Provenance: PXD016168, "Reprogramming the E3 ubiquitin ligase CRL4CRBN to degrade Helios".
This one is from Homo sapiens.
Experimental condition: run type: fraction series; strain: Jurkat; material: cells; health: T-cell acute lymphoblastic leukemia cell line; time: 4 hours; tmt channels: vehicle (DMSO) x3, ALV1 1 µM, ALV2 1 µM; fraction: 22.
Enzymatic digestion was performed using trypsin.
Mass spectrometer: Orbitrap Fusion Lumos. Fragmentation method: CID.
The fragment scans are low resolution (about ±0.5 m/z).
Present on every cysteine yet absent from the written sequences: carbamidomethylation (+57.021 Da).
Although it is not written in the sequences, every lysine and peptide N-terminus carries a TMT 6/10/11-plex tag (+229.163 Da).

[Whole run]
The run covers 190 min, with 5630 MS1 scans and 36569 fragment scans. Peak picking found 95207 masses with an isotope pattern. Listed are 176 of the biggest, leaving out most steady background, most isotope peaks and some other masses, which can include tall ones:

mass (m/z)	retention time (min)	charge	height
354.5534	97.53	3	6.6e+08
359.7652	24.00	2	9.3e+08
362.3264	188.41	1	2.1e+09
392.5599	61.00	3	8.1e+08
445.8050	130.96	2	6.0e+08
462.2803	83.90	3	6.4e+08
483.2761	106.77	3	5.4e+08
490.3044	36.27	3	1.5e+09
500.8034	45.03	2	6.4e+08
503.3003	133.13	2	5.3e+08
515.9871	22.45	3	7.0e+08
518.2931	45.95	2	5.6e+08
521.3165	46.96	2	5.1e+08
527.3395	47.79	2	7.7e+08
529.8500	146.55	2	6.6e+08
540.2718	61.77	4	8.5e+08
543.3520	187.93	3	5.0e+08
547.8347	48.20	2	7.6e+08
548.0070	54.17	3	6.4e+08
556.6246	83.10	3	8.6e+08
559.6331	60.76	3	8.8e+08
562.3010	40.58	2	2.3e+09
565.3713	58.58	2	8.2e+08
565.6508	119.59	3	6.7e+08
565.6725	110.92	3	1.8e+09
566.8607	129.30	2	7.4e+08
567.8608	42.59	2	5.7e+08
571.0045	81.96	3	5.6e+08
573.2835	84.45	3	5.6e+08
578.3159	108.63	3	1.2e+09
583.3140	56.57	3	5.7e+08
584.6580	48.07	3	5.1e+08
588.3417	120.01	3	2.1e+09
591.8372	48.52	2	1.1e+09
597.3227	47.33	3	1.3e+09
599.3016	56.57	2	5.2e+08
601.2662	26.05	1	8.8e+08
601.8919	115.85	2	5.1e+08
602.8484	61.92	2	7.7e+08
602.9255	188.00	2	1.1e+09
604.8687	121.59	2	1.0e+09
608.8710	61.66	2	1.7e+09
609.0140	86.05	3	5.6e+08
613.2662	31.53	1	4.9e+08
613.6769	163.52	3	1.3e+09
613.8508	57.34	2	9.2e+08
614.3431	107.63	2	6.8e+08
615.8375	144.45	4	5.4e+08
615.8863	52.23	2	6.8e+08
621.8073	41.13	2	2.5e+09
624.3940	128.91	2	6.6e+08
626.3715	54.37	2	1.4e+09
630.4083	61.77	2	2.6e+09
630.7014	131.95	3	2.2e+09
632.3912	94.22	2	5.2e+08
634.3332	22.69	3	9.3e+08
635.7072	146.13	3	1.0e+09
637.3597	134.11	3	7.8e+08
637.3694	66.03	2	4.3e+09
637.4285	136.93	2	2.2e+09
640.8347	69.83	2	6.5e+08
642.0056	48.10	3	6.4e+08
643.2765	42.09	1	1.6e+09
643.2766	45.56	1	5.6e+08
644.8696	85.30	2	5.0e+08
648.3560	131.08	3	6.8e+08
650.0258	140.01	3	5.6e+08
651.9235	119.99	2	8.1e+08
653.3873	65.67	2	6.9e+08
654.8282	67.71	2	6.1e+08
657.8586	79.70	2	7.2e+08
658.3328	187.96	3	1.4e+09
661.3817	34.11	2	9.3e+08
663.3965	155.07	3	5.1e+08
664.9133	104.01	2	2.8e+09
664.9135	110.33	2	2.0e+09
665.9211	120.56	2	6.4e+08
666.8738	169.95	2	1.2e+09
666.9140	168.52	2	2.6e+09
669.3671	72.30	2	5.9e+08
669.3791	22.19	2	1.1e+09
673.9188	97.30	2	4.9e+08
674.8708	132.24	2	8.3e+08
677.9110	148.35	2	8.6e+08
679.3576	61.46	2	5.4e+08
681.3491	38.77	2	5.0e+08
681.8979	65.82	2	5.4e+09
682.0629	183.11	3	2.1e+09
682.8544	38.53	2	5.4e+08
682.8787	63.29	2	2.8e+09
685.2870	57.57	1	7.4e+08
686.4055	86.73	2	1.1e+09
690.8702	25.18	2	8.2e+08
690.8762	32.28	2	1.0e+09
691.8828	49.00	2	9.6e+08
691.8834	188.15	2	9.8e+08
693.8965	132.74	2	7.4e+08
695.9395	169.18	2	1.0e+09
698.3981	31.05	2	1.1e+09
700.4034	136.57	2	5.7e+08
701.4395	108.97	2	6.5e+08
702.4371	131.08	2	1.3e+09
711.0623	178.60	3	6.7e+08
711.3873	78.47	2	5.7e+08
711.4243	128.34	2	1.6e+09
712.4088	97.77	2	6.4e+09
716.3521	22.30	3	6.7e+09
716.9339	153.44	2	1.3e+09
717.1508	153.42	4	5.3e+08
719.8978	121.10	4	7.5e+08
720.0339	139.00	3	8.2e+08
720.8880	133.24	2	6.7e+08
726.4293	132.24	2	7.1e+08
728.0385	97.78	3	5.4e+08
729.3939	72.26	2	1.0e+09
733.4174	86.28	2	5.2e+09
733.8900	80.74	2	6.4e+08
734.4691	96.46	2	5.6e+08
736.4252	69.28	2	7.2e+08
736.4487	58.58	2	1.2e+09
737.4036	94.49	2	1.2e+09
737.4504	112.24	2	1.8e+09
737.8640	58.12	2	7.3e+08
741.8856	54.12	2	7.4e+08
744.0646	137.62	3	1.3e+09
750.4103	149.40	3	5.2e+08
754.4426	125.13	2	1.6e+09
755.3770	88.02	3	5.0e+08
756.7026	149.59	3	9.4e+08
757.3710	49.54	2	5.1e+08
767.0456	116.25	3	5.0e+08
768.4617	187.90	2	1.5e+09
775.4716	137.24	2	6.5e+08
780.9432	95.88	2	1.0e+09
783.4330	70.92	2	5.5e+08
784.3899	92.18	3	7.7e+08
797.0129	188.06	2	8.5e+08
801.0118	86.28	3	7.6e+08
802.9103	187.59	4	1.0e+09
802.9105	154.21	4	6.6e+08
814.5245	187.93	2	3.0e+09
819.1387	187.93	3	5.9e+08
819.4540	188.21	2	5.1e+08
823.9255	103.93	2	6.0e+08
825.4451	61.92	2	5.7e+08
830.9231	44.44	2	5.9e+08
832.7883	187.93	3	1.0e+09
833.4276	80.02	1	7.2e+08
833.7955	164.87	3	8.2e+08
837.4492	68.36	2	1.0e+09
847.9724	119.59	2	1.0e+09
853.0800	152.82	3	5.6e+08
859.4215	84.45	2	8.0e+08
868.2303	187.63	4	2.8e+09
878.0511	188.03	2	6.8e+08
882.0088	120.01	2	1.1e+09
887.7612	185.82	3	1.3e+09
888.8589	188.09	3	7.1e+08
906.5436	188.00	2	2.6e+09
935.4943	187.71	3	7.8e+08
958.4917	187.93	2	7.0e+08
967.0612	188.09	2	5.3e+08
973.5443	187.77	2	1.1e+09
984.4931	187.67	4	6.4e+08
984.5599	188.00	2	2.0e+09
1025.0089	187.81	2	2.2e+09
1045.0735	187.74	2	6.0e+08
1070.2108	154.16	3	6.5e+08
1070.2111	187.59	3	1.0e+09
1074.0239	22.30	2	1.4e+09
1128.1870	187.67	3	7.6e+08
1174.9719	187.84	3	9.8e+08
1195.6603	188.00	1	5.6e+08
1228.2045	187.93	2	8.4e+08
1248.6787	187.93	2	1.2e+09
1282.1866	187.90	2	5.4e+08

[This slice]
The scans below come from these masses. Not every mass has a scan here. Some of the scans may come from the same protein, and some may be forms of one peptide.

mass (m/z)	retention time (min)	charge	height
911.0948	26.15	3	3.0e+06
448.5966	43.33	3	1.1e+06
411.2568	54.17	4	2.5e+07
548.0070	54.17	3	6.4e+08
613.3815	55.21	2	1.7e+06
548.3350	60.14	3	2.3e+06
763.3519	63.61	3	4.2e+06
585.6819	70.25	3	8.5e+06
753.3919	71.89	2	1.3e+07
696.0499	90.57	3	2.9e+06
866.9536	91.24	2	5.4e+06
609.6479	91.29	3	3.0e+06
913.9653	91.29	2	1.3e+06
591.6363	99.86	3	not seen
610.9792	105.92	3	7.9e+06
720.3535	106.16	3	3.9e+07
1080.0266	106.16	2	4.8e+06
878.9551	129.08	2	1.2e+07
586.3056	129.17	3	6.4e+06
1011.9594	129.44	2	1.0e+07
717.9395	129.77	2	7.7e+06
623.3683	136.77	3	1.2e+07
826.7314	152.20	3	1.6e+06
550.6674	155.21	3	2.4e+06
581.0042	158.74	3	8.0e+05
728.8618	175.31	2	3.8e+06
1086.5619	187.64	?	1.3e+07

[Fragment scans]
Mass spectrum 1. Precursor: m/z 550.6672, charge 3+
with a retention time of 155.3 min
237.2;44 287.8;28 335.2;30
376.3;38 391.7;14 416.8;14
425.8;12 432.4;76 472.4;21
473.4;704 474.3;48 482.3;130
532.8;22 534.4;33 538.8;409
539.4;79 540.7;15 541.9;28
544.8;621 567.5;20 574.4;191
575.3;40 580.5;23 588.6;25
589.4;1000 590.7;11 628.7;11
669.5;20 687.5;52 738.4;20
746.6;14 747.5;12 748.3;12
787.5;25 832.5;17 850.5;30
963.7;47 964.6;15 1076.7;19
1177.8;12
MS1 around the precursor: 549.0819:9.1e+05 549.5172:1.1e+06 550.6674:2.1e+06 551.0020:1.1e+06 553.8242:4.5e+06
Fragment ions: 376.3 (y1) | 473.4 (y2) | 237.2 (y2 2+) | 574.4 (y3) | 287.8 (y3 2+) | 687.5 (y4) | 850.5 (b6) | 963.7 (b7) | 482.3 (b7 2+) | 1076.7 (b8) | 538.8 (b8 2+) | 589.4 (b9 2+) | 580.5 (b9-H2O 2+) | 544.8 (p-H2O 3+) | 474.3 (y2 isotope) | 575.3 (y3 isotope) | 964.6 (b7 isotope)
Peptide candidates: {"SFIEGSLLTPK": 0.99}
From: Oxysterol-binding protein 2 (OSBP2, Q969R2)

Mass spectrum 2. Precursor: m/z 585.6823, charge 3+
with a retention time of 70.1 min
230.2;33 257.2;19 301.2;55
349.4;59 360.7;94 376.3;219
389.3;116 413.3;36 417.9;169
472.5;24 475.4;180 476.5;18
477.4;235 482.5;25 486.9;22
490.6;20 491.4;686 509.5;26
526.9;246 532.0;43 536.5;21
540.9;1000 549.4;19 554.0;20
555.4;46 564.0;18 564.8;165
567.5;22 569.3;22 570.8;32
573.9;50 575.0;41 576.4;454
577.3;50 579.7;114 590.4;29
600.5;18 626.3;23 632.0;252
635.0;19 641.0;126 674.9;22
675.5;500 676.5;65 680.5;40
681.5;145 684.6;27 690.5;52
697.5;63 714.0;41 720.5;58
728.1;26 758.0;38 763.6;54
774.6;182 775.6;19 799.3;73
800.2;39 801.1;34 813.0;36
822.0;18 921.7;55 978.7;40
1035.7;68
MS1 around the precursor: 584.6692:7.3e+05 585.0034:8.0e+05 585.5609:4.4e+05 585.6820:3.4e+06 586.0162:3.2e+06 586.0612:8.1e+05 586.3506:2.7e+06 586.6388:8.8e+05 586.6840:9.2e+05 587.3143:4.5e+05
Fragment ions: 376.3 (y1) | 475.4 (y2) | 576.4 (y3) | 675.5 (y4) | 774.6 (y5) | 921.7 (y6) | 978.7 (y7) | 1035.7 (y8) | 728.1 (y12 2+) | 301.2 (b1) | 720.5 (b5) | 360.7 (b5 2+) | 389.3 (b6 2+) | 417.9 (b7 2+) | 491.4 (b8 2+) | 540.9 (b9 2+) | 590.4 (b10 2+) | 641.0 (b11 2+) | 690.5 (b12 2+) | 632.0 (b11-H2O 2+) | 681.5 (b12-H2O 2+) | 579.7 (p-H2O 3+) | 476.5 (y2 isotope) | 577.3 (y3 isotope) | 676.5 (y4 isotope) | 775.6 (y5 isotope)
Peptide candidates: {"APGQHGGFVVTVK": 0.99}
From: SWI/SNF-related matrix-associated actin-dependent regulator of chromatin subfamily E member 1-related (HMG20B, Q9P0W2)

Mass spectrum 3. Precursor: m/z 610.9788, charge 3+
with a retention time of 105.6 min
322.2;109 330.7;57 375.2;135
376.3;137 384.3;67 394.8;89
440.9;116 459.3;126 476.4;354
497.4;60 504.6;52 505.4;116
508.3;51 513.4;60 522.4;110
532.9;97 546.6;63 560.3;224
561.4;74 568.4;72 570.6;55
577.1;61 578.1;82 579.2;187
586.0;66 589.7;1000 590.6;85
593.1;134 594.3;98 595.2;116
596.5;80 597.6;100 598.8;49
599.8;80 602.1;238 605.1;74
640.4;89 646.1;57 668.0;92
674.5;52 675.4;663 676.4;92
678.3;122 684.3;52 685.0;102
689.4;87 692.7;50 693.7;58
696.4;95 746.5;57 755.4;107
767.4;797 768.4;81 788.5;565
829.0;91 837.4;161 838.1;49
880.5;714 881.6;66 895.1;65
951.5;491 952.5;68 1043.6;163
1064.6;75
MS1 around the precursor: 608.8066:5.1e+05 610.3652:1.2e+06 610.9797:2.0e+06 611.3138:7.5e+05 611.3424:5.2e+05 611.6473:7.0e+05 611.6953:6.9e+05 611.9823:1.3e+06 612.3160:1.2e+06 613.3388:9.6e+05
Fragment ions: 322.2 (y2) | 459.3 (y3) | 560.3 (y4) | 675.4 (y5) | 788.5 (y6) | 394.8 (y6 2+) | 951.5 (y7) | 476.4 (y7 2+) | 1064.6 (y8) | 532.9 (y8 2+) | 568.4 (y9 2+) | 508.3 (b2) | 595.2 (b3) | 696.4 (b4) | 767.4 (b5) | 880.5 (b6) | 440.9 (b6 2+) | 1043.6 (b7) | 522.4 (b7 2+) | 579.2 (b8 2+) | 755.4 (b11 2+) | 829.0 (b12 2+) | 678.3 (b4-H2O) | 513.4 (b7-H2O 2+) | 746.5 (b11-H2O 2+) | 561.4 (y4 isotope) | 676.4 (y5 isotope) | 768.4 (b5 isotope) | 881.6 (b6 isotope) | 952.5 (y7 isotope)
Peptide candidates: {"YDSTAIYLDTHFR": 0.99}
From: NFX1-type zinc finger-containing protein 1 (ZNFX1, Q9P2E3)

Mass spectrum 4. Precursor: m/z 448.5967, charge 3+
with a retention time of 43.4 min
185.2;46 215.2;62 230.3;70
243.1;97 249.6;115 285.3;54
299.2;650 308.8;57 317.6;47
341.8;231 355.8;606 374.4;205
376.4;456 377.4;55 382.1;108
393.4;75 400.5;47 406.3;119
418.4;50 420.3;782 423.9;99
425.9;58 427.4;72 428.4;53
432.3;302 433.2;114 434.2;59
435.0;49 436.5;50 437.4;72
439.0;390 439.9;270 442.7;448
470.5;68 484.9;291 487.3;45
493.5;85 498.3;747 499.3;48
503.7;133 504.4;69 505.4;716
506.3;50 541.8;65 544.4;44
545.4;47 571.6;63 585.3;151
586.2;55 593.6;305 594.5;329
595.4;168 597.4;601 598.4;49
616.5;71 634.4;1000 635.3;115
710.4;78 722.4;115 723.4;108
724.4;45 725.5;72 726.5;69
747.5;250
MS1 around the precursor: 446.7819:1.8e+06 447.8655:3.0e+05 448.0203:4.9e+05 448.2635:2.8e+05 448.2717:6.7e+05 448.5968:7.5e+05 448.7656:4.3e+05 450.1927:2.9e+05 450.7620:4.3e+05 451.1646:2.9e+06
Fragment ions: 376.4 (y1) | 505.4 (y2) | 634.4 (y3) | 747.5 (y4) | 374.4 (y4 2+) | 423.9 (y5 2+) | 498.3 (b2) | 249.6 (b2 2+) | 597.4 (b3) | 299.2 (b3 2+) | 710.4 (b4) | 355.8 (b4 2+) | 420.3 (b5 2+) | 484.9 (b6 2+) | 487.3 (y2-H2O) | 442.7 (p-H2O 3+) | 377.4 (y1 isotope) | 499.3 (b2 isotope) | 506.3 (y2 isotope) | 598.4 (b3 isotope) | 635.3 (y3 isotope)
Peptide candidates: {"MHVLEEK": 0.99}
From: NFX1-type zinc finger-containing protein 1 (ZNFX1, Q9P2E3)

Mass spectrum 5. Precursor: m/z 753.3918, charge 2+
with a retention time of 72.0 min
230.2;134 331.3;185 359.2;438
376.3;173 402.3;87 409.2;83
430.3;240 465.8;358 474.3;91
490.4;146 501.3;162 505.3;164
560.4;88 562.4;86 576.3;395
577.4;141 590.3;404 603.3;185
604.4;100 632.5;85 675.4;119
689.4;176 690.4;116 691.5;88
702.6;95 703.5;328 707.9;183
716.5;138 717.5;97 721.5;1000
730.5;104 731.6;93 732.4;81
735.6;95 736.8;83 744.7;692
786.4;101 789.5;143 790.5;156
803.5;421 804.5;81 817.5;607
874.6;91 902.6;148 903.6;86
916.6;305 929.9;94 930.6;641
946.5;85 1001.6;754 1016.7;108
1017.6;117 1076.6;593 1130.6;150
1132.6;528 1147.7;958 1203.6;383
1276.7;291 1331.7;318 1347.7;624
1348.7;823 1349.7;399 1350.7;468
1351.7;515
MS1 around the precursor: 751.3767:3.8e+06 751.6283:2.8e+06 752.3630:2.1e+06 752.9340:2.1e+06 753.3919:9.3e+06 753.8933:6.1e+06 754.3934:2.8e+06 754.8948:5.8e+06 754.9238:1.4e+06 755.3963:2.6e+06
Fragment ions: 505.3 (y4) | 576.3 (y5) | 689.4 (y6) | 803.5 (y7) | 916.6 (y8) | 1076.6 (y9) | 1147.7 (y10) | 359.2 (b1) | 430.3 (b2) | 590.3 (b3) | 703.5 (b4) | 817.5 (b5) | 930.6 (b6) | 1001.6 (b7) | 1132.6 (b8) | 1203.6 (b9) | 1331.7 (b10) | 786.4 (y7-NH3) | 1130.6 (y10-NH3) | 331.3 (a1) | 562.4 (a3) | 675.4 (a4) | 902.6 (a6) | 402.3 (a2 or y7 2+) | 744.7 (p-H2O 2+) | 577.4 (y5 isotope) | 804.5 (y7 isotope)
Peptide candidates: {"EACLNIAMAQR": 0.99}
From: DDB1- and CUL4-associated factor 5 (DCAF5, Q96JK2)

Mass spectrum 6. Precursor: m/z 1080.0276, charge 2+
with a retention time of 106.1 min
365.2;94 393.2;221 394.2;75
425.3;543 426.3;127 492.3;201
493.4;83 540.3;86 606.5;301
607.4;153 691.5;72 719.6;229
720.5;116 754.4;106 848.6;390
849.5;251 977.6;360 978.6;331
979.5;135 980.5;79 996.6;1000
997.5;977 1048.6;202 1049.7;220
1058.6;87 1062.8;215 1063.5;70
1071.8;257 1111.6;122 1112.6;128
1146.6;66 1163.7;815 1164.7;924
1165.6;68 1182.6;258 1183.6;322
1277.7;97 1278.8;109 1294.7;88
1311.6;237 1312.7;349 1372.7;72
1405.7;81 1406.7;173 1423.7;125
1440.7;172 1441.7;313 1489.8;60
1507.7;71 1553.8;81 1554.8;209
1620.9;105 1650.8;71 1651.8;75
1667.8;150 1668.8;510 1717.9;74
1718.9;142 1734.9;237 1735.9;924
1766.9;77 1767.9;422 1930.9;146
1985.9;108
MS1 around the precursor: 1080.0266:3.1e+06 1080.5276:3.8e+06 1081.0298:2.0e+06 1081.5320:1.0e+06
Fragment ions: 425.3 (y3) | 540.3 (y4) | 754.4 (y6) | 996.6 (y8) | 1111.6 (y9) | 1182.6 (y10) | 1311.6 (y11) | 1440.7 (y12) | 1553.8 (y13) | 1667.8 (y14) | 1766.9 (y15) | 393.2 (b1) | 492.3 (b2) | 606.5 (b3) | 719.6 (b4) | 848.6 (b5) | 977.6 (b6) | 1048.6 (b7) | 1163.7 (b8) | 1277.7 (b9) | 1405.7 (b10) | 1734.9 (b13) | 1294.7 (y11-NH3) | 1423.7 (y12-NH3) | 1650.8 (y14-NH3) | 1146.6 (b8-NH3) | 1489.8 (b11-NH3) | 1717.9 (b13-NH3) | 365.2 (a1) | 691.5 (a4) | 394.2 (b1 isotope) | 426.3 (y3 isotope) | 493.4 (b2 isotope) | 607.4 (b3 isotope) | 720.5 (b4 isotope) | 849.5 (b5 isotope) | 1651.8 (y14-NH3 isotope)
Peptide candidates: {"YVNLEEADNQTLDSYR": 0.99}
From: Dual specificity protein kinase TTK (TTK, P33981)

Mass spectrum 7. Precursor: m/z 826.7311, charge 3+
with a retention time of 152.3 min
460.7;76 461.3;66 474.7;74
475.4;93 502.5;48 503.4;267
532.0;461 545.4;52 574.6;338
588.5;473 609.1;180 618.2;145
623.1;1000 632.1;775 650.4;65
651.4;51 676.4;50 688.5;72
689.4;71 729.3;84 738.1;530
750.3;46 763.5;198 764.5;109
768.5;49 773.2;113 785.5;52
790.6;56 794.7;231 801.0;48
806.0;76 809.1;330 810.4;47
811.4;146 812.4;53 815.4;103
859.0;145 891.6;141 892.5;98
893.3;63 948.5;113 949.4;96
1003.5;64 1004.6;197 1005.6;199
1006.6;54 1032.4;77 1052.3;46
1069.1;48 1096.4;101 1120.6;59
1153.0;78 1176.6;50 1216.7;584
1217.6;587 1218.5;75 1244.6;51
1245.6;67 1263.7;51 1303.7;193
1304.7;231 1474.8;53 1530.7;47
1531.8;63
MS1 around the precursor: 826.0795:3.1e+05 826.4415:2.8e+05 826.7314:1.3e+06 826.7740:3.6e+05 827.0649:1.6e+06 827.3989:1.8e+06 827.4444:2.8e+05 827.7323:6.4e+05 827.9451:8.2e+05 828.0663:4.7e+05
Fragment ions: no ion series assigned
Peptide candidates: no reliable match

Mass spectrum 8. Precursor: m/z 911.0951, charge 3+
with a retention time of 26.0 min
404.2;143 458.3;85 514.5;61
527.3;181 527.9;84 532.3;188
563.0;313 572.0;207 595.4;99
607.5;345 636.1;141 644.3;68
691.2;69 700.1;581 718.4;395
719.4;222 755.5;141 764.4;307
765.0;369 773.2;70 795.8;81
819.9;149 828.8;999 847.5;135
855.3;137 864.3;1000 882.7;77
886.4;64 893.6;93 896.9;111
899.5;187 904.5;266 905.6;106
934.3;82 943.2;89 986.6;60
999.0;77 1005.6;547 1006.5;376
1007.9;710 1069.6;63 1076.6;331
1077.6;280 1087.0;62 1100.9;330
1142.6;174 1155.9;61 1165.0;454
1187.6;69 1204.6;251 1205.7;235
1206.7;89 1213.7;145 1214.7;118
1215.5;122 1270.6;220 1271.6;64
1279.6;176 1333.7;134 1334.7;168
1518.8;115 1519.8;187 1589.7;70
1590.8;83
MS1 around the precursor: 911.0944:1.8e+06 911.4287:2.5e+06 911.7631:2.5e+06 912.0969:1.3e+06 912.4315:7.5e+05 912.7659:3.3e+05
Fragment ions: 404.2 (y3) | 532.3 (y4) | 718.4 (y5) | 847.5 (y6) | 904.5 (y7) | 1005.6 (y8) | 1076.6 (y9) | 1204.6 (y10) | 1333.7 (y11) | 1518.8 (y13) | 1589.7 (y14) | 795.8 (y14 2+) | 458.3 (b2) | 595.4 (b3) | 1142.6 (b9) | 572.0 (b9 2+) | 1213.7 (b10) | 607.5 (b10 2+) | 1270.6 (b11) | 636.1 (b11 2+) | 700.1 (b12 2+) | 764.4 (b13 2+) | 828.8 (b14 2+) | 864.3 (b15 2+) | 943.2 (b17 2+) | 1007.9 (b18 2+) | 1100.9 (b19 2+) | 1165.0 (b20 2+) | 1215.5 (b21 2+) | 514.5 (y4-H2O) | 886.4 (y7-H2O) | 1187.6 (y10-NH3) | 755.5 (b4 or b13-H2O 2+) | 719.4 (y5 isotope) | 905.6 (y7 isotope) | 1006.5 (y8 isotope) | 1077.6 (y9 isotope) | 1205.7 (y10 isotope) | 1214.7 (b10 isotope) | 1271.6 (b11 isotope) | 1590.8 (y14 isotope)
Peptide candidates: {"LDHCGTGTAAGQEQATGEWQTQR": 0.99}
From: NFX1-type zinc finger-containing protein 1 (ZNFX1, Q9P2E3)

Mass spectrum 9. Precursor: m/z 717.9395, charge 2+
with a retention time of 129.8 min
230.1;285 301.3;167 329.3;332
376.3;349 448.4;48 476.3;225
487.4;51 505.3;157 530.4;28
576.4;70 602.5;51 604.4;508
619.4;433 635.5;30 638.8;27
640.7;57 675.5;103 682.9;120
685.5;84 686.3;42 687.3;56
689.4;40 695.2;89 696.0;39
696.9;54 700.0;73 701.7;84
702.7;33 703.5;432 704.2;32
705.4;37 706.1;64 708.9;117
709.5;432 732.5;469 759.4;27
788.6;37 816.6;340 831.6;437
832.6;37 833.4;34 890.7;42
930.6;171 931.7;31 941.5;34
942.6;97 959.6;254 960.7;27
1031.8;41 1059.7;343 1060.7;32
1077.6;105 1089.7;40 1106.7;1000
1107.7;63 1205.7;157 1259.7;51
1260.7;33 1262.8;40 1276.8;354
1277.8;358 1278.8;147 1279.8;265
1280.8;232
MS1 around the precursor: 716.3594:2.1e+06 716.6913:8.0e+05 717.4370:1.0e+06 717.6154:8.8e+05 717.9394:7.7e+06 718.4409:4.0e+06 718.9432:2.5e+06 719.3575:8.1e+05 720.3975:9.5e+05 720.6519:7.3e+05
Fragment ions: 376.3 (y1) | 505.3 (y2) | 619.4 (y3) | 732.5 (y4) | 831.6 (y5) | 959.6 (y6) | 1106.7 (y7) | 329.3 (b1) | 476.3 (b2) | 604.4 (b3) | 703.5 (b4) | 816.6 (b5) | 930.6 (b6) | 1059.7 (b7) | 487.4 (y2-H2O) | 941.5 (y6-H2O) | 942.6 (y6-NH3) | 1089.7 (y7-NH3) | 685.5 (b4-H2O) | 301.3 (a1) | 448.4 (a2) | 576.4 (a3) | 675.5 (a4) | 788.6 (a5) | 708.9 (p-H2O 2+) | 832.6 (y5 isotope) | 931.7 (b6 isotope) | 960.7 (y6 isotope) | 1060.7 (b7 isotope) | 1107.7 (y7 isotope)
Peptide candidates: {"VFQVLNEK": 0.99}
From: Dual specificity protein kinase TTK (TTK, P33981)

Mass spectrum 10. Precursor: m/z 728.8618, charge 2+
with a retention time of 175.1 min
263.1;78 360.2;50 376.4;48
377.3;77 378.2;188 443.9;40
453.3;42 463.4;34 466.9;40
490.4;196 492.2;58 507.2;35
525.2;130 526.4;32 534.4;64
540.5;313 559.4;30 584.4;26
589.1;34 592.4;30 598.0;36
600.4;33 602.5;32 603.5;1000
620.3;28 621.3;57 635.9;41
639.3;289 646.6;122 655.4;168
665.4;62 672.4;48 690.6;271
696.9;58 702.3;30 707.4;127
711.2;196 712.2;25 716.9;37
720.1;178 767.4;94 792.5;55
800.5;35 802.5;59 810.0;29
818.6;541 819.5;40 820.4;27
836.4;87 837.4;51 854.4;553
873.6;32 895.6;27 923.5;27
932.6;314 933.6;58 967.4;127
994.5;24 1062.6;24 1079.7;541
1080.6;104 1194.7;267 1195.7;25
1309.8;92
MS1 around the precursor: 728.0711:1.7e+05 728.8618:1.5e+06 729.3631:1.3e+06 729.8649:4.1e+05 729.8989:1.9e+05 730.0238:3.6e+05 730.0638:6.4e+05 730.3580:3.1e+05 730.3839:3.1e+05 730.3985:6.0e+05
Fragment ions: 263.1 (y2) | 378.2 (y3) | 525.2 (y4) | 639.3 (y5) | 767.4 (y6) | 854.4 (y7) | 967.4 (y8) | 1080.6 (y9) | 377.3 (b1) | 490.4 (b2) | 603.5 (b3) | 690.6 (b4) | 818.6 (b5) | 932.6 (b6) | 1079.7 (b7) | 1194.7 (b8) | 1309.8 (b9) | 360.2 (y3-H2O) | 507.2 (y4-H2O) | 621.3 (y5-H2O) | 836.4 (y7-H2O) | 672.4 (b4-H2O) | 800.5 (b5-H2O) | 720.1 (p-H2O 2+) | 526.4 (y4 isotope) | 819.5 (b5 isotope) | 933.6 (b6 isotope) | 1195.7 (b8 isotope)
Peptide candidates: {"FLLSQNFDDE": 0.99}
From: UV excision repair protein RAD23 homolog A (RAD23A, P54725)

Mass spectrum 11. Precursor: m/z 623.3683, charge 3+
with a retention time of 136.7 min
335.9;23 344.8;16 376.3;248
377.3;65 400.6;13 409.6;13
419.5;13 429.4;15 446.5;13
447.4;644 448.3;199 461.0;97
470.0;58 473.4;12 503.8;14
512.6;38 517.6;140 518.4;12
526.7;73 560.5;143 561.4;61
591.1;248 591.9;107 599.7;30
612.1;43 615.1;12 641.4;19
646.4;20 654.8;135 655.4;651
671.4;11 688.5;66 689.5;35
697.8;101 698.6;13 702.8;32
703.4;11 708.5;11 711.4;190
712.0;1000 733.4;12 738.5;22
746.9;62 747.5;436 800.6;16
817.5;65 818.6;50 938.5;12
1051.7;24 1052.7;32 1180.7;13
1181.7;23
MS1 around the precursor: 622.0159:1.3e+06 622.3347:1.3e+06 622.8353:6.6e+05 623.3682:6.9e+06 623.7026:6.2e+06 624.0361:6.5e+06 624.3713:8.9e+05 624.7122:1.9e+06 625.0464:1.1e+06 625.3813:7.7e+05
Fragment ions: 376.3 (y1) | 447.4 (y2) | 560.5 (y3) | 688.5 (y4) | 817.5 (y5) | 708.5 (b4) | 470.0 (b6 2+) | 1051.7 (b7) | 1180.7 (b8) | 591.1 (b8 2+) | 654.8 (b9 2+) | 711.4 (b10 2+) | 746.9 (b11 2+) | 461.0 (b6-H2O 2+) | 517.6 (b7-H2O 2+) | 377.3 (y1 isotope) | 689.5 (y4 isotope)
Peptide candidates: {"VHLEETIEQLAK": 0.99}
From: Oxysterol-binding protein 2 (OSBP2, Q969R2)

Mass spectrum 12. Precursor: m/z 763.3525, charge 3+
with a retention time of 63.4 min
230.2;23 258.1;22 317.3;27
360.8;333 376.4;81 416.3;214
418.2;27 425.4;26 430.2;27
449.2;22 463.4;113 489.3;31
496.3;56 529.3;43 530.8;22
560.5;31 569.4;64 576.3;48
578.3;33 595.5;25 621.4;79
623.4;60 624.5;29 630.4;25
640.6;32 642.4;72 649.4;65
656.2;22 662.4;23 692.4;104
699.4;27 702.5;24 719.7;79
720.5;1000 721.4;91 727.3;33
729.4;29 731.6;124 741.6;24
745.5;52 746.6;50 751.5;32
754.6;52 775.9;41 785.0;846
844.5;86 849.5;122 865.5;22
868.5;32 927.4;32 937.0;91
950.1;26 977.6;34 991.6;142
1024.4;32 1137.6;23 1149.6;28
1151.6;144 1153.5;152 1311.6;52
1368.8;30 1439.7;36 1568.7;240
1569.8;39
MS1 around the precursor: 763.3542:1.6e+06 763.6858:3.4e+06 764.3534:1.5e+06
Fragment ions: 376.4 (y1) | 463.4 (y2) | 623.4 (y3) | 720.5 (y4) | 360.8 (y4 2+) | 849.5 (y5) | 425.4 (y5 2+) | 977.6 (y6) | 489.3 (y6 2+) | 1137.6 (y7) | 569.4 (y7 2+) | 649.4 (y8 2+) | 937.0 (y13 2+) | 317.3 (b1) | 416.3 (b2) | 642.4 (b4) | 729.4 (b5) | 844.5 (b6) | 991.6 (b7) | 1151.6 (b8) | 576.3 (b8 2+) | 1311.6 (b9) | 1439.7 (b10) | 1568.7 (b11) | 785.0 (b11 2+) | 702.5 (y4-H2O) | 775.9 (b11-H2O 2+) | 721.4 (y4 isotope) | 1569.8 (b11 isotope)
Peptide candidates: {"SVPESDFCCQEPCSK": 0.99}
From: NFX1-type zinc finger-containing protein 1 (ZNFX1, Q9P2E3)

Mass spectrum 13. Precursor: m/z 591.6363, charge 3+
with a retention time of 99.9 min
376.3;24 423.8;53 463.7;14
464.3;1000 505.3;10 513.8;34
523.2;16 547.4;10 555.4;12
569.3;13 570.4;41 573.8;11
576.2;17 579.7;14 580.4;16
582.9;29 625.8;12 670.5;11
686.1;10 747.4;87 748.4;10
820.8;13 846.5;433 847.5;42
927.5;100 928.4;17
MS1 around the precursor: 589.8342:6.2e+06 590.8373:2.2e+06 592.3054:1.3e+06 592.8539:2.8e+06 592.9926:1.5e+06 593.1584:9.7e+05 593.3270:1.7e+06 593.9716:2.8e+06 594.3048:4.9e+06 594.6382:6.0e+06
Fragment ions: 376.3 (y1) | 927.5 (y5) | 464.3 (y5 2+) | 513.8 (y6 2+) | 747.4 (b5) | 846.5 (b6) | 423.8 (b6 2+) | 748.4 (b5 isotope) | 847.5 (b6 isotope) | 928.4 (y5 isotope)
Peptide candidates: {"TDDSVVPCFM[+15.9949]K": 0.99}
From: Dual specificity protein kinase TTK (TTK, P33981)

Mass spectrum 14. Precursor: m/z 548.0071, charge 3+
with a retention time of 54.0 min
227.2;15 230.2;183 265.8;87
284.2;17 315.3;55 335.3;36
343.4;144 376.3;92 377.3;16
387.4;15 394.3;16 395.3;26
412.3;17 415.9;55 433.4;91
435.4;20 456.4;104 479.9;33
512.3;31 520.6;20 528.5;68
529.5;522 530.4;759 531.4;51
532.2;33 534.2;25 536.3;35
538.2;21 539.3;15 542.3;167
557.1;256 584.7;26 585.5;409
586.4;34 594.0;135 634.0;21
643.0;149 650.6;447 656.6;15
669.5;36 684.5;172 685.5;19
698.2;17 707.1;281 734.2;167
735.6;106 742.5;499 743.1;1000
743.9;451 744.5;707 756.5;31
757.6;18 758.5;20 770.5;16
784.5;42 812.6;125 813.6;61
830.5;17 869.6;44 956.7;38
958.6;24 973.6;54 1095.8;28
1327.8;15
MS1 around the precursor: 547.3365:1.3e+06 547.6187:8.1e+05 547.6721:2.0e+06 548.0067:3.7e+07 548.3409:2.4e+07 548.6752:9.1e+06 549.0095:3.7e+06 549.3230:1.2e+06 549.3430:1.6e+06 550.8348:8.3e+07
Fragment ions: 376.3 (y1) | 433.4 (y2) | 530.4 (y3) | 265.8 (y3 2+) | 830.5 (y6) | 415.9 (y6 2+) | 958.6 (y7) | 479.9 (y7 2+) | 529.5 (y8 2+) | 594.0 (y9 2+) | 650.6 (y10 2+) | 343.4 (b1) | 456.4 (b2) | 585.5 (b3) | 684.5 (b4) | 812.6 (b5) | 869.6 (b6) | 956.7 (b7) | 557.1 (b8 2+) | 634.0 (b10 2+) | 512.3 (y3-H2O) | 669.5 (y4-NH3) | 756.5 (y5-NH3) | 1095.8 (b8-NH3) | 315.3 (a1) | 542.3 (p-H2O 3+) | 377.3 (y1 isotope) | 531.4 (y3 isotope) | 586.4 (b3 isotope) | 685.5 (b4 isotope) | 757.6 (y5-NH3 isotope)
Peptide candidates: {"LLEVQGSRPGK": 0.99}
From: Serine/threonine-protein phosphatase PP1-alpha catalytic subunit (PPP1CA, P62136)

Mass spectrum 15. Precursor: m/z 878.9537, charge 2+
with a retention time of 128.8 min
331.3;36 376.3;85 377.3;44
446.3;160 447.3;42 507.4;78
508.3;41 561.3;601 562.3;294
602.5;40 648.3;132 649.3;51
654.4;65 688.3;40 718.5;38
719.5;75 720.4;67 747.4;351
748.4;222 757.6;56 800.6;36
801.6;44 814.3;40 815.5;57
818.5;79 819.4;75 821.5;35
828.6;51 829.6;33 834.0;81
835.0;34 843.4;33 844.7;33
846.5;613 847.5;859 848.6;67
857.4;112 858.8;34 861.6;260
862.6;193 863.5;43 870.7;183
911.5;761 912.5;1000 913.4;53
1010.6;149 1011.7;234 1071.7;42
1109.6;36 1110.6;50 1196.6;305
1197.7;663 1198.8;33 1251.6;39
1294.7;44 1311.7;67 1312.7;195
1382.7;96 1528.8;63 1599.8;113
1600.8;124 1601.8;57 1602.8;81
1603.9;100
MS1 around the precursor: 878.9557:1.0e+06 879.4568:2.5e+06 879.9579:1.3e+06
Compared with scan 13, this peptide measures about 15.99 Da lighter. Recurring here: scan 13's b5, b6 and y1. Moved by the same mass: that scan's y5 to 911.5.
Fragment ions: 376.3 (y1) | 507.4 (y2) | 654.4 (y3) | 814.3 (y4) | 911.5 (y5) | 1010.6 (y6) | 1109.6 (y7) | 1196.6 (y8) | 1311.7 (y9) | 331.3 (b1) | 446.3 (b2) | 561.3 (b3) | 648.3 (b4) | 747.4 (b5) | 846.5 (b6) | 1294.7 (y9-NH3) | 719.5 (a5) | 818.5 (a6) | 447.3 (b2 isotope) | 562.3 (b3 isotope) | 649.3 (b4 isotope) | 748.4 (b5 isotope)
Peptide candidates: {"TDDSVVPCFMK": 0.99}
From: Dual specificity protein kinase TTK (TTK, P33981)

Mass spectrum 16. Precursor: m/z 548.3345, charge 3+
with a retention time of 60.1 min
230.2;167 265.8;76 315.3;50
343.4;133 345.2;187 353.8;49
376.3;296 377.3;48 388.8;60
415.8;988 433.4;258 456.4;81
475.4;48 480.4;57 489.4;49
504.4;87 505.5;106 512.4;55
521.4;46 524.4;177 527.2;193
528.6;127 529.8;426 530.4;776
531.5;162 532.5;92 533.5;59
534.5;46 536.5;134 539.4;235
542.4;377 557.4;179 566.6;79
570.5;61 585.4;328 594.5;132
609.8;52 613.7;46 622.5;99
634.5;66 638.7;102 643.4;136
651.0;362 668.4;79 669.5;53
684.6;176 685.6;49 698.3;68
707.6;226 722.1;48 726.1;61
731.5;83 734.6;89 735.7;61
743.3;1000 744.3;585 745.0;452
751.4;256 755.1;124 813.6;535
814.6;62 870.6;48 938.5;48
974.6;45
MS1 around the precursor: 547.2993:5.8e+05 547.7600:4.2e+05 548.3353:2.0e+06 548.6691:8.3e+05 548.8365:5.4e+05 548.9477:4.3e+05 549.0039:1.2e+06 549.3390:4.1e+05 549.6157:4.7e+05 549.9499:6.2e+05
Against scan 14, this peptide measures about 0.98 Da heavier. The peaks in common include scan 14's y2, y3, y3 2+, y6 2+, y7 2+, y8 2+, y9 2+ and y10 2+.
Fragment ions: 376.3 (y1) | 433.4 (y2) | 530.4 (y3) | 265.8 (y3 2+) | 415.8 (y6 2+) | 480.4 (y7 2+) | 529.8 (y8 2+) | 594.5 (y9 2+) | 651.0 (y10 2+) | 343.4 (b1) | 456.4 (b2) | 585.4 (b3) | 684.6 (b4) | 813.6 (b5) | 870.6 (b6) | 634.5 (b10 2+) | 512.4 (y3-H2O) | 668.4 (y4-H2O) | 315.3 (a1) | 557.4 (a3 or b8 2+) | 542.4 (p-H2O 3+) | 377.3 (y1 isotope) | 531.5 (y3 isotope) | 685.6 (b4 isotope) | 814.6 (b5 isotope)
Peptide candidates: {"LLEVQ[+0.9840]GSRPGK": 0.99}
From: Serine/threonine-protein phosphatase PP1-alpha catalytic subunit (PPP1CA, P62136)

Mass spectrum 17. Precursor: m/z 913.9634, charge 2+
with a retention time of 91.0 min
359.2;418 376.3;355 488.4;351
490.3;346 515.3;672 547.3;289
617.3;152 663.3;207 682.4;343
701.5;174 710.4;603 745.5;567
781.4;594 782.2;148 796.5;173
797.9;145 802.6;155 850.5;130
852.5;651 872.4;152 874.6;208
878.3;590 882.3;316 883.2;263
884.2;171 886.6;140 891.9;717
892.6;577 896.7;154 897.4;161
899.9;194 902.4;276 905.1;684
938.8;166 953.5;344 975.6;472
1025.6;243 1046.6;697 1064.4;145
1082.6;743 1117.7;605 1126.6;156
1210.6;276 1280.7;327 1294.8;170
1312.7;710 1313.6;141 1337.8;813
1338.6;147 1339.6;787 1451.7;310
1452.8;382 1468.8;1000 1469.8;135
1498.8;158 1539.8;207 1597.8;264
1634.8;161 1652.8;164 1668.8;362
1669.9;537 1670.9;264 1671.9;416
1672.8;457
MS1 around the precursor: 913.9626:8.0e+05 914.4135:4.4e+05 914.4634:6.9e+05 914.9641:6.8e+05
Fragment ions: 488.4 (y4) | 617.3 (y5) | 745.5 (y6) | 874.6 (y7) | 975.6 (y8) | 1046.6 (y9) | 1117.7 (y10) | 1280.7 (y11) | 1337.8 (y12) | 1468.8 (y13) | 359.2 (b1) | 490.3 (b2) | 547.3 (b3) | 710.4 (b4) | 781.4 (b5) | 852.5 (b6) | 953.5 (b7) | 1082.6 (b8) | 1210.6 (b9) | 1339.6 (b10) | 1452.8 (b11) | 1539.8 (b12) | 1652.8 (b13) | 1634.8 (b13-H2O) | 682.4 (a4) | 905.1 (p-H2O 2+) | 782.2 (b5 isotope) | 1338.6 (y12 isotope) | 1469.8 (y13 isotope)
Peptide candidates: {"EMGYAATEQEISLR": 0.99}
From: Butyrophilin subfamily 3 member A3 (BTN3A3, O00478)

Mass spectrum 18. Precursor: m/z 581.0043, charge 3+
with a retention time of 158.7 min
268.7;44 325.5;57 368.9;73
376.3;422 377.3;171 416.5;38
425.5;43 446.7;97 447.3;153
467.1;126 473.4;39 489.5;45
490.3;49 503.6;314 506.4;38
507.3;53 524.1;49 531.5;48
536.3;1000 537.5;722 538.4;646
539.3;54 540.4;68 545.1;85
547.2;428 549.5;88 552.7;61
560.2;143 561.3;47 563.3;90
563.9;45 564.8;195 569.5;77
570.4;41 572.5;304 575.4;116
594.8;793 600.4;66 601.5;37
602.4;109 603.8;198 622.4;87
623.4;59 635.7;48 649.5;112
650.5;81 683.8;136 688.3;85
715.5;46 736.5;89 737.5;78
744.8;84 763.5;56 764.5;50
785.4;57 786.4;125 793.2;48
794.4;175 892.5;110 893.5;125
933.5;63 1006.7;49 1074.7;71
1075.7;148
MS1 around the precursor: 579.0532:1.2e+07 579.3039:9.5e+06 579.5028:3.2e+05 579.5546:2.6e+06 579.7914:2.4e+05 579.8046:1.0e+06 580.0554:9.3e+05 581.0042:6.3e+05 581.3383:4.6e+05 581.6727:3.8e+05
Fragment ions: 376.3 (y1) | 536.3 (y2) | 268.7 (y2 2+) | 649.5 (y3) | 736.5 (y4) | 368.9 (y4 2+) | 425.5 (y5 2+) | 600.4 (b4) | 763.5 (b5) | 892.5 (b6) | 446.7 (b6 2+) | 503.6 (b7 2+) | 547.2 (b8 2+) | 603.8 (b9 2+) | 683.8 (b10 2+) | 1074.7 (b8-H2O) | 575.4 (p-H2O 3+)
Peptide candidates: {"VTGIYELSLCK": 0.99}
From: Kinesin-like protein KIF1B (KIF1B, O60333)

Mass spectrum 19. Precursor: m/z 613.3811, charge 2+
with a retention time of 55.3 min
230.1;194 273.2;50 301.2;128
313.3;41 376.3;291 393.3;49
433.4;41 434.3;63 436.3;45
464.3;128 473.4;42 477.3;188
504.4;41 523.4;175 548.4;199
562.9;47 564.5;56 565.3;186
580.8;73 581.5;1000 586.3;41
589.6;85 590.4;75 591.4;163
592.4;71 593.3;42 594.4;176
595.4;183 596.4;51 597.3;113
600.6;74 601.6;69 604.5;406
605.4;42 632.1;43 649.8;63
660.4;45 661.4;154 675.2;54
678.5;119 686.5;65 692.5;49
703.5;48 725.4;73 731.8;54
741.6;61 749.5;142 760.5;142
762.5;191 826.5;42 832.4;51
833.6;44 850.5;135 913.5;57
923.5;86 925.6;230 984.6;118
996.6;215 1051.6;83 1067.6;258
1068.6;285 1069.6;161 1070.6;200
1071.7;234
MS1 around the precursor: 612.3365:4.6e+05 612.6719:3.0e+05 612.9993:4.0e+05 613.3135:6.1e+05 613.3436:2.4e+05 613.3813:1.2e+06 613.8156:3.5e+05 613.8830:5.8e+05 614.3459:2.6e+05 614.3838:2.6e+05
Fragment ions: 376.3 (y1) | 477.3 (y2) | 548.4 (y3) | 661.4 (y4) | 762.5 (y5) | 925.6 (y6) | 301.2 (b1) | 464.3 (b2) | 565.3 (b3) | 678.5 (b4) | 749.5 (b5) | 850.5 (b6) | 660.4 (b4-H2O) | 273.2 (a1) | 436.3 (a2) | 604.5 (p-H2O 2+)
Peptide candidates: {"AYTLATK": 0.99}
From: Zinc finger protein 408 (ZNF408, Q9H9D4)

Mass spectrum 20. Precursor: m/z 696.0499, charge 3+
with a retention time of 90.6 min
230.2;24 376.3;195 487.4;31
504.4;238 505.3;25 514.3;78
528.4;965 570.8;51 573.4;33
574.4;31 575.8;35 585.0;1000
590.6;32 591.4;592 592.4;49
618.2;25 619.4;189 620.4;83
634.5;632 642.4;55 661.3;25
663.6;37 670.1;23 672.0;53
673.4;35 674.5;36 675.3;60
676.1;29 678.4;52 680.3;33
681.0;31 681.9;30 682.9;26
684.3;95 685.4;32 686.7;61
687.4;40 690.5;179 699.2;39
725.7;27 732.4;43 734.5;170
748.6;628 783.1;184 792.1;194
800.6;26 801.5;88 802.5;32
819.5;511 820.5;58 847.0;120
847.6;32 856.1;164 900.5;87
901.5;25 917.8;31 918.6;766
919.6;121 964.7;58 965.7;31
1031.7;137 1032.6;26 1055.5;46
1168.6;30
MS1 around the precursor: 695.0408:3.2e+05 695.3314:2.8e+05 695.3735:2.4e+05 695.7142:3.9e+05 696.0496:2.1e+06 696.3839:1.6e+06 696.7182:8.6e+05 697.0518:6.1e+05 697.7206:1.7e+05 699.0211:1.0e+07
Fragment ions: 376.3 (y1) | 504.4 (y2) | 591.4 (y3) | 690.5 (y4) | 819.5 (y5) | 918.6 (y6) | 1031.7 (y7) | 734.5 (y11 2+) | 619.4 (b3) | 732.4 (b4) | 1055.5 (b7) | 528.4 (b7 2+) | 1168.6 (b8) | 748.6 (b11 2+) | 856.1 (b13 2+) | 573.4 (y3-H2O) | 900.5 (b6-H2O) | 847.0 (b13-H2O 2+) | 585.0 (b8 2+ or y8 2+) | 634.5 (y9 2+ or b9 2+) | 783.1 (b12-H2O 2+ or y12-H2O 2+) | 792.1 (b12 2+ or y12 2+) | 801.5 (y5-H2O or b5-H2O) | 505.3 (y2 isotope) | 592.4 (y3 isotope) | 620.4 (b3 isotope) | 820.5 (y5 isotope) | 919.6 (y6 isotope) | 1032.6 (y7 isotope)
Peptide candidates: {"NCDISVHLVEVSQK": 0.99}
From: Protein arginine methyltransferase NDUFAF7, mitochondrial (NDUFAF7, Q7L592)

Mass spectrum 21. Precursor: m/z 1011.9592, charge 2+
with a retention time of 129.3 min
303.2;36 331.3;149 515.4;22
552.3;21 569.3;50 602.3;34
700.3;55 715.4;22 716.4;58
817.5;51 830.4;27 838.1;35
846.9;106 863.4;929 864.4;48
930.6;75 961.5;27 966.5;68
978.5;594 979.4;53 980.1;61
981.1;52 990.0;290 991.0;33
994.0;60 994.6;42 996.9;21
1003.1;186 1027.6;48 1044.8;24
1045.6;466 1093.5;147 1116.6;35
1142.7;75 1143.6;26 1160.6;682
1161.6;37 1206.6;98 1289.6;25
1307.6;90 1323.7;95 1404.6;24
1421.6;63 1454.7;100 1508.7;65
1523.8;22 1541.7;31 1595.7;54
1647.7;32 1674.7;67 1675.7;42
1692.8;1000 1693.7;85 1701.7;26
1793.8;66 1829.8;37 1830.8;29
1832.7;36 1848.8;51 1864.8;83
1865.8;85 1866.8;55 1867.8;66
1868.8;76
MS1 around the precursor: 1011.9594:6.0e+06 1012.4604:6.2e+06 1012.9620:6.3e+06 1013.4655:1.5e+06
Fragment ions: 569.3 (y4) | 700.3 (y5) | 863.4 (y6) | 978.5 (y7) | 1093.5 (y8) | 1206.6 (y9) | 1307.6 (y10) | 1421.6 (y11) | 1508.7 (y12) | 1595.7 (y13) | 1692.8 (y14) | 846.9 (y14 2+) | 331.3 (b1) | 515.4 (b3) | 602.3 (b4) | 716.4 (b5) | 817.5 (b6) | 930.6 (b7) | 1045.6 (b8) | 1160.6 (b9) | 1323.7 (b10) | 1454.7 (b11) | 1541.7 (b12) | 1701.7 (b13) | 1848.8 (b14) | 552.3 (y4-NH3) | 961.5 (y7-NH3) | 1289.6 (y10-H2O) | 1404.6 (y11-NH3) | 1674.7 (y14-H2O) | 1027.6 (b8-H2O) | 1142.7 (b9-H2O) | 1523.8 (b12-H2O) | 303.2 (a1) | 1003.1 (p-H2O 2+) | 864.4 (y6 isotope) | 979.4 (y7 isotope) | 1161.6 (b9 isotope) | 1693.7 (y14 isotope)
Peptide candidates: {"TPSSNTLDDYMSCFR": 0.99}
From: Dual specificity protein kinase TTK (TTK, P33981)

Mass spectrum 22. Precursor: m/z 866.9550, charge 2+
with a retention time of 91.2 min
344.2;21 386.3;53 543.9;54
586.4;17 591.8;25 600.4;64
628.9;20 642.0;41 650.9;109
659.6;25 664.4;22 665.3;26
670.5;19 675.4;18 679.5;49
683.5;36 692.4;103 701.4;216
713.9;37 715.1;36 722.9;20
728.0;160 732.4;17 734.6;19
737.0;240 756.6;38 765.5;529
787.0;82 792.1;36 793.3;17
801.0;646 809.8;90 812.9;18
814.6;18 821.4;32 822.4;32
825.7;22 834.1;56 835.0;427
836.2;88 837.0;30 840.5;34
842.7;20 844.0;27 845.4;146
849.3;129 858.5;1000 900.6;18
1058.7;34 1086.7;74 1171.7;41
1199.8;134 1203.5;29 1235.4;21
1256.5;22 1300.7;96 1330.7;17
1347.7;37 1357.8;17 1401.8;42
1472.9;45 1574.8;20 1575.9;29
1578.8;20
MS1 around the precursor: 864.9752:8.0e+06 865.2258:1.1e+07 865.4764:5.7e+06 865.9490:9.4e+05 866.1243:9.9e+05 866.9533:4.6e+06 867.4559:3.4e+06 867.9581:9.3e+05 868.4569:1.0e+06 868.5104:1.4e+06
Fragment ions: 1347.7 (y13) | 386.3 (b1) | 900.6 (b6) | 1086.7 (b7) | 1199.8 (b8) | 600.4 (b8 2+) | 1300.7 (b9) | 650.9 (b9 2+) | 1401.8 (b10) | 701.4 (b10 2+) | 1472.9 (b11) | 737.0 (b11 2+) | 765.5 (b12 2+) | 801.0 (b13 2+) | 1330.7 (y13-NH3) | 692.4 (b10-H2O 2+) | 728.0 (b11-H2O 2+) | 1058.7 (a7) | 1171.7 (a8)
Peptide candidates: {"RPICSGWLTTAGAN": 0.99}
From: Gametogenetin-binding protein 2 (GGNBP2, Q9H3C7)

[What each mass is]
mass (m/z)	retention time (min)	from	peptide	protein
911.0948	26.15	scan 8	LDHCGTGTAAGQEQATGEWQTQR	ZNFX1
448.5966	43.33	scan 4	MHVLEEK	ZNFX1
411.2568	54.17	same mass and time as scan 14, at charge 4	LLEVQGSRPGK	PPP1CA
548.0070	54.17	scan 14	LLEVQGSRPGK	PPP1CA
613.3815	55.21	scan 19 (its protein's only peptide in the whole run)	AYTLATK	ZNF408 (rests on one peptide)
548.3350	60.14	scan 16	LLEVQ[+0.9840]GSRPGK	PPP1CA
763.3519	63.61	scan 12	SVPESDFCCQEPCSK	ZNFX1
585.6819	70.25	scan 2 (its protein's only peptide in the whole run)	APGQHGGFVVTVK	HMG20B (rests on one peptide)
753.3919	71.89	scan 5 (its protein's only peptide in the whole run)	EACLNIAMAQR	DCAF5 (rests on one peptide)
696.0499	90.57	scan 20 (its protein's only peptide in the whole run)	NCDISVHLVEVSQK	NDUFAF7 (rests on one peptide)
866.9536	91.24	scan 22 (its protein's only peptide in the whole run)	RPICSGWLTTAGAN	GGNBP2 (rests on one peptide)
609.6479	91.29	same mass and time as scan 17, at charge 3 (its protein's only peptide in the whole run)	EMGYAATEQEISLR	BTN3A3 (rests on one peptide)
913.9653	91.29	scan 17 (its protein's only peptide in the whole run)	EMGYAATEQEISLR	BTN3A3 (rests on one peptide)
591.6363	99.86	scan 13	TDDSVVPCFM[+15.9949]K	TTK
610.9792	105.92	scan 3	YDSTAIYLDTHFR	ZNFX1
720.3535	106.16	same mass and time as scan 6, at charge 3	YVNLEEADNQTLDSYR	TTK
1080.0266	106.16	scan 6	YVNLEEADNQTLDSYR	TTK
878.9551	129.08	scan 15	TDDSVVPCFMK	TTK
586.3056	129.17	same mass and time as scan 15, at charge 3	TDDSVVPCFMK	TTK
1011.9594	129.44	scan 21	TPSSNTLDDYMSCFR	TTK
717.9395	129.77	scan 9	VFQVLNEK	TTK
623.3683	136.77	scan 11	VHLEETIEQLAK	OSBP2
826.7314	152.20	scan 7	unlabelled	-
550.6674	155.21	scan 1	SFIEGSLLTPK	OSBP2
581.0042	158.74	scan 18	VTGIYELSLCK	KIF1B
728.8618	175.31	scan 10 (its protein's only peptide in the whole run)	FLLSQNFDDE	RAD23A (rests on one peptide)
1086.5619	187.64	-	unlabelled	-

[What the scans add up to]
- Scans 1 and 11: 2 peptides of Oxysterol-binding protein 2 (OSBP2, Q969R2). These scans cover residues 397-408 and 430-440 of its 916 residues.
- Scans 3, 4, 8 and 12: 4 peptides of NFX1-type zinc finger-containing protein 1 (ZNFX1, Q9P2E3). These scans cover residues 362-374, 869-891, 1364-1378 and 1722-1728 of its 1918 residues.
- Scans 6, 9, 13, 15 and 21: 4 peptides of Dual specificity protein kinase TTK (TTK, P33981). These scans cover residues 288-298, 453-467, 539-546 and 554-569 of its 857 residues.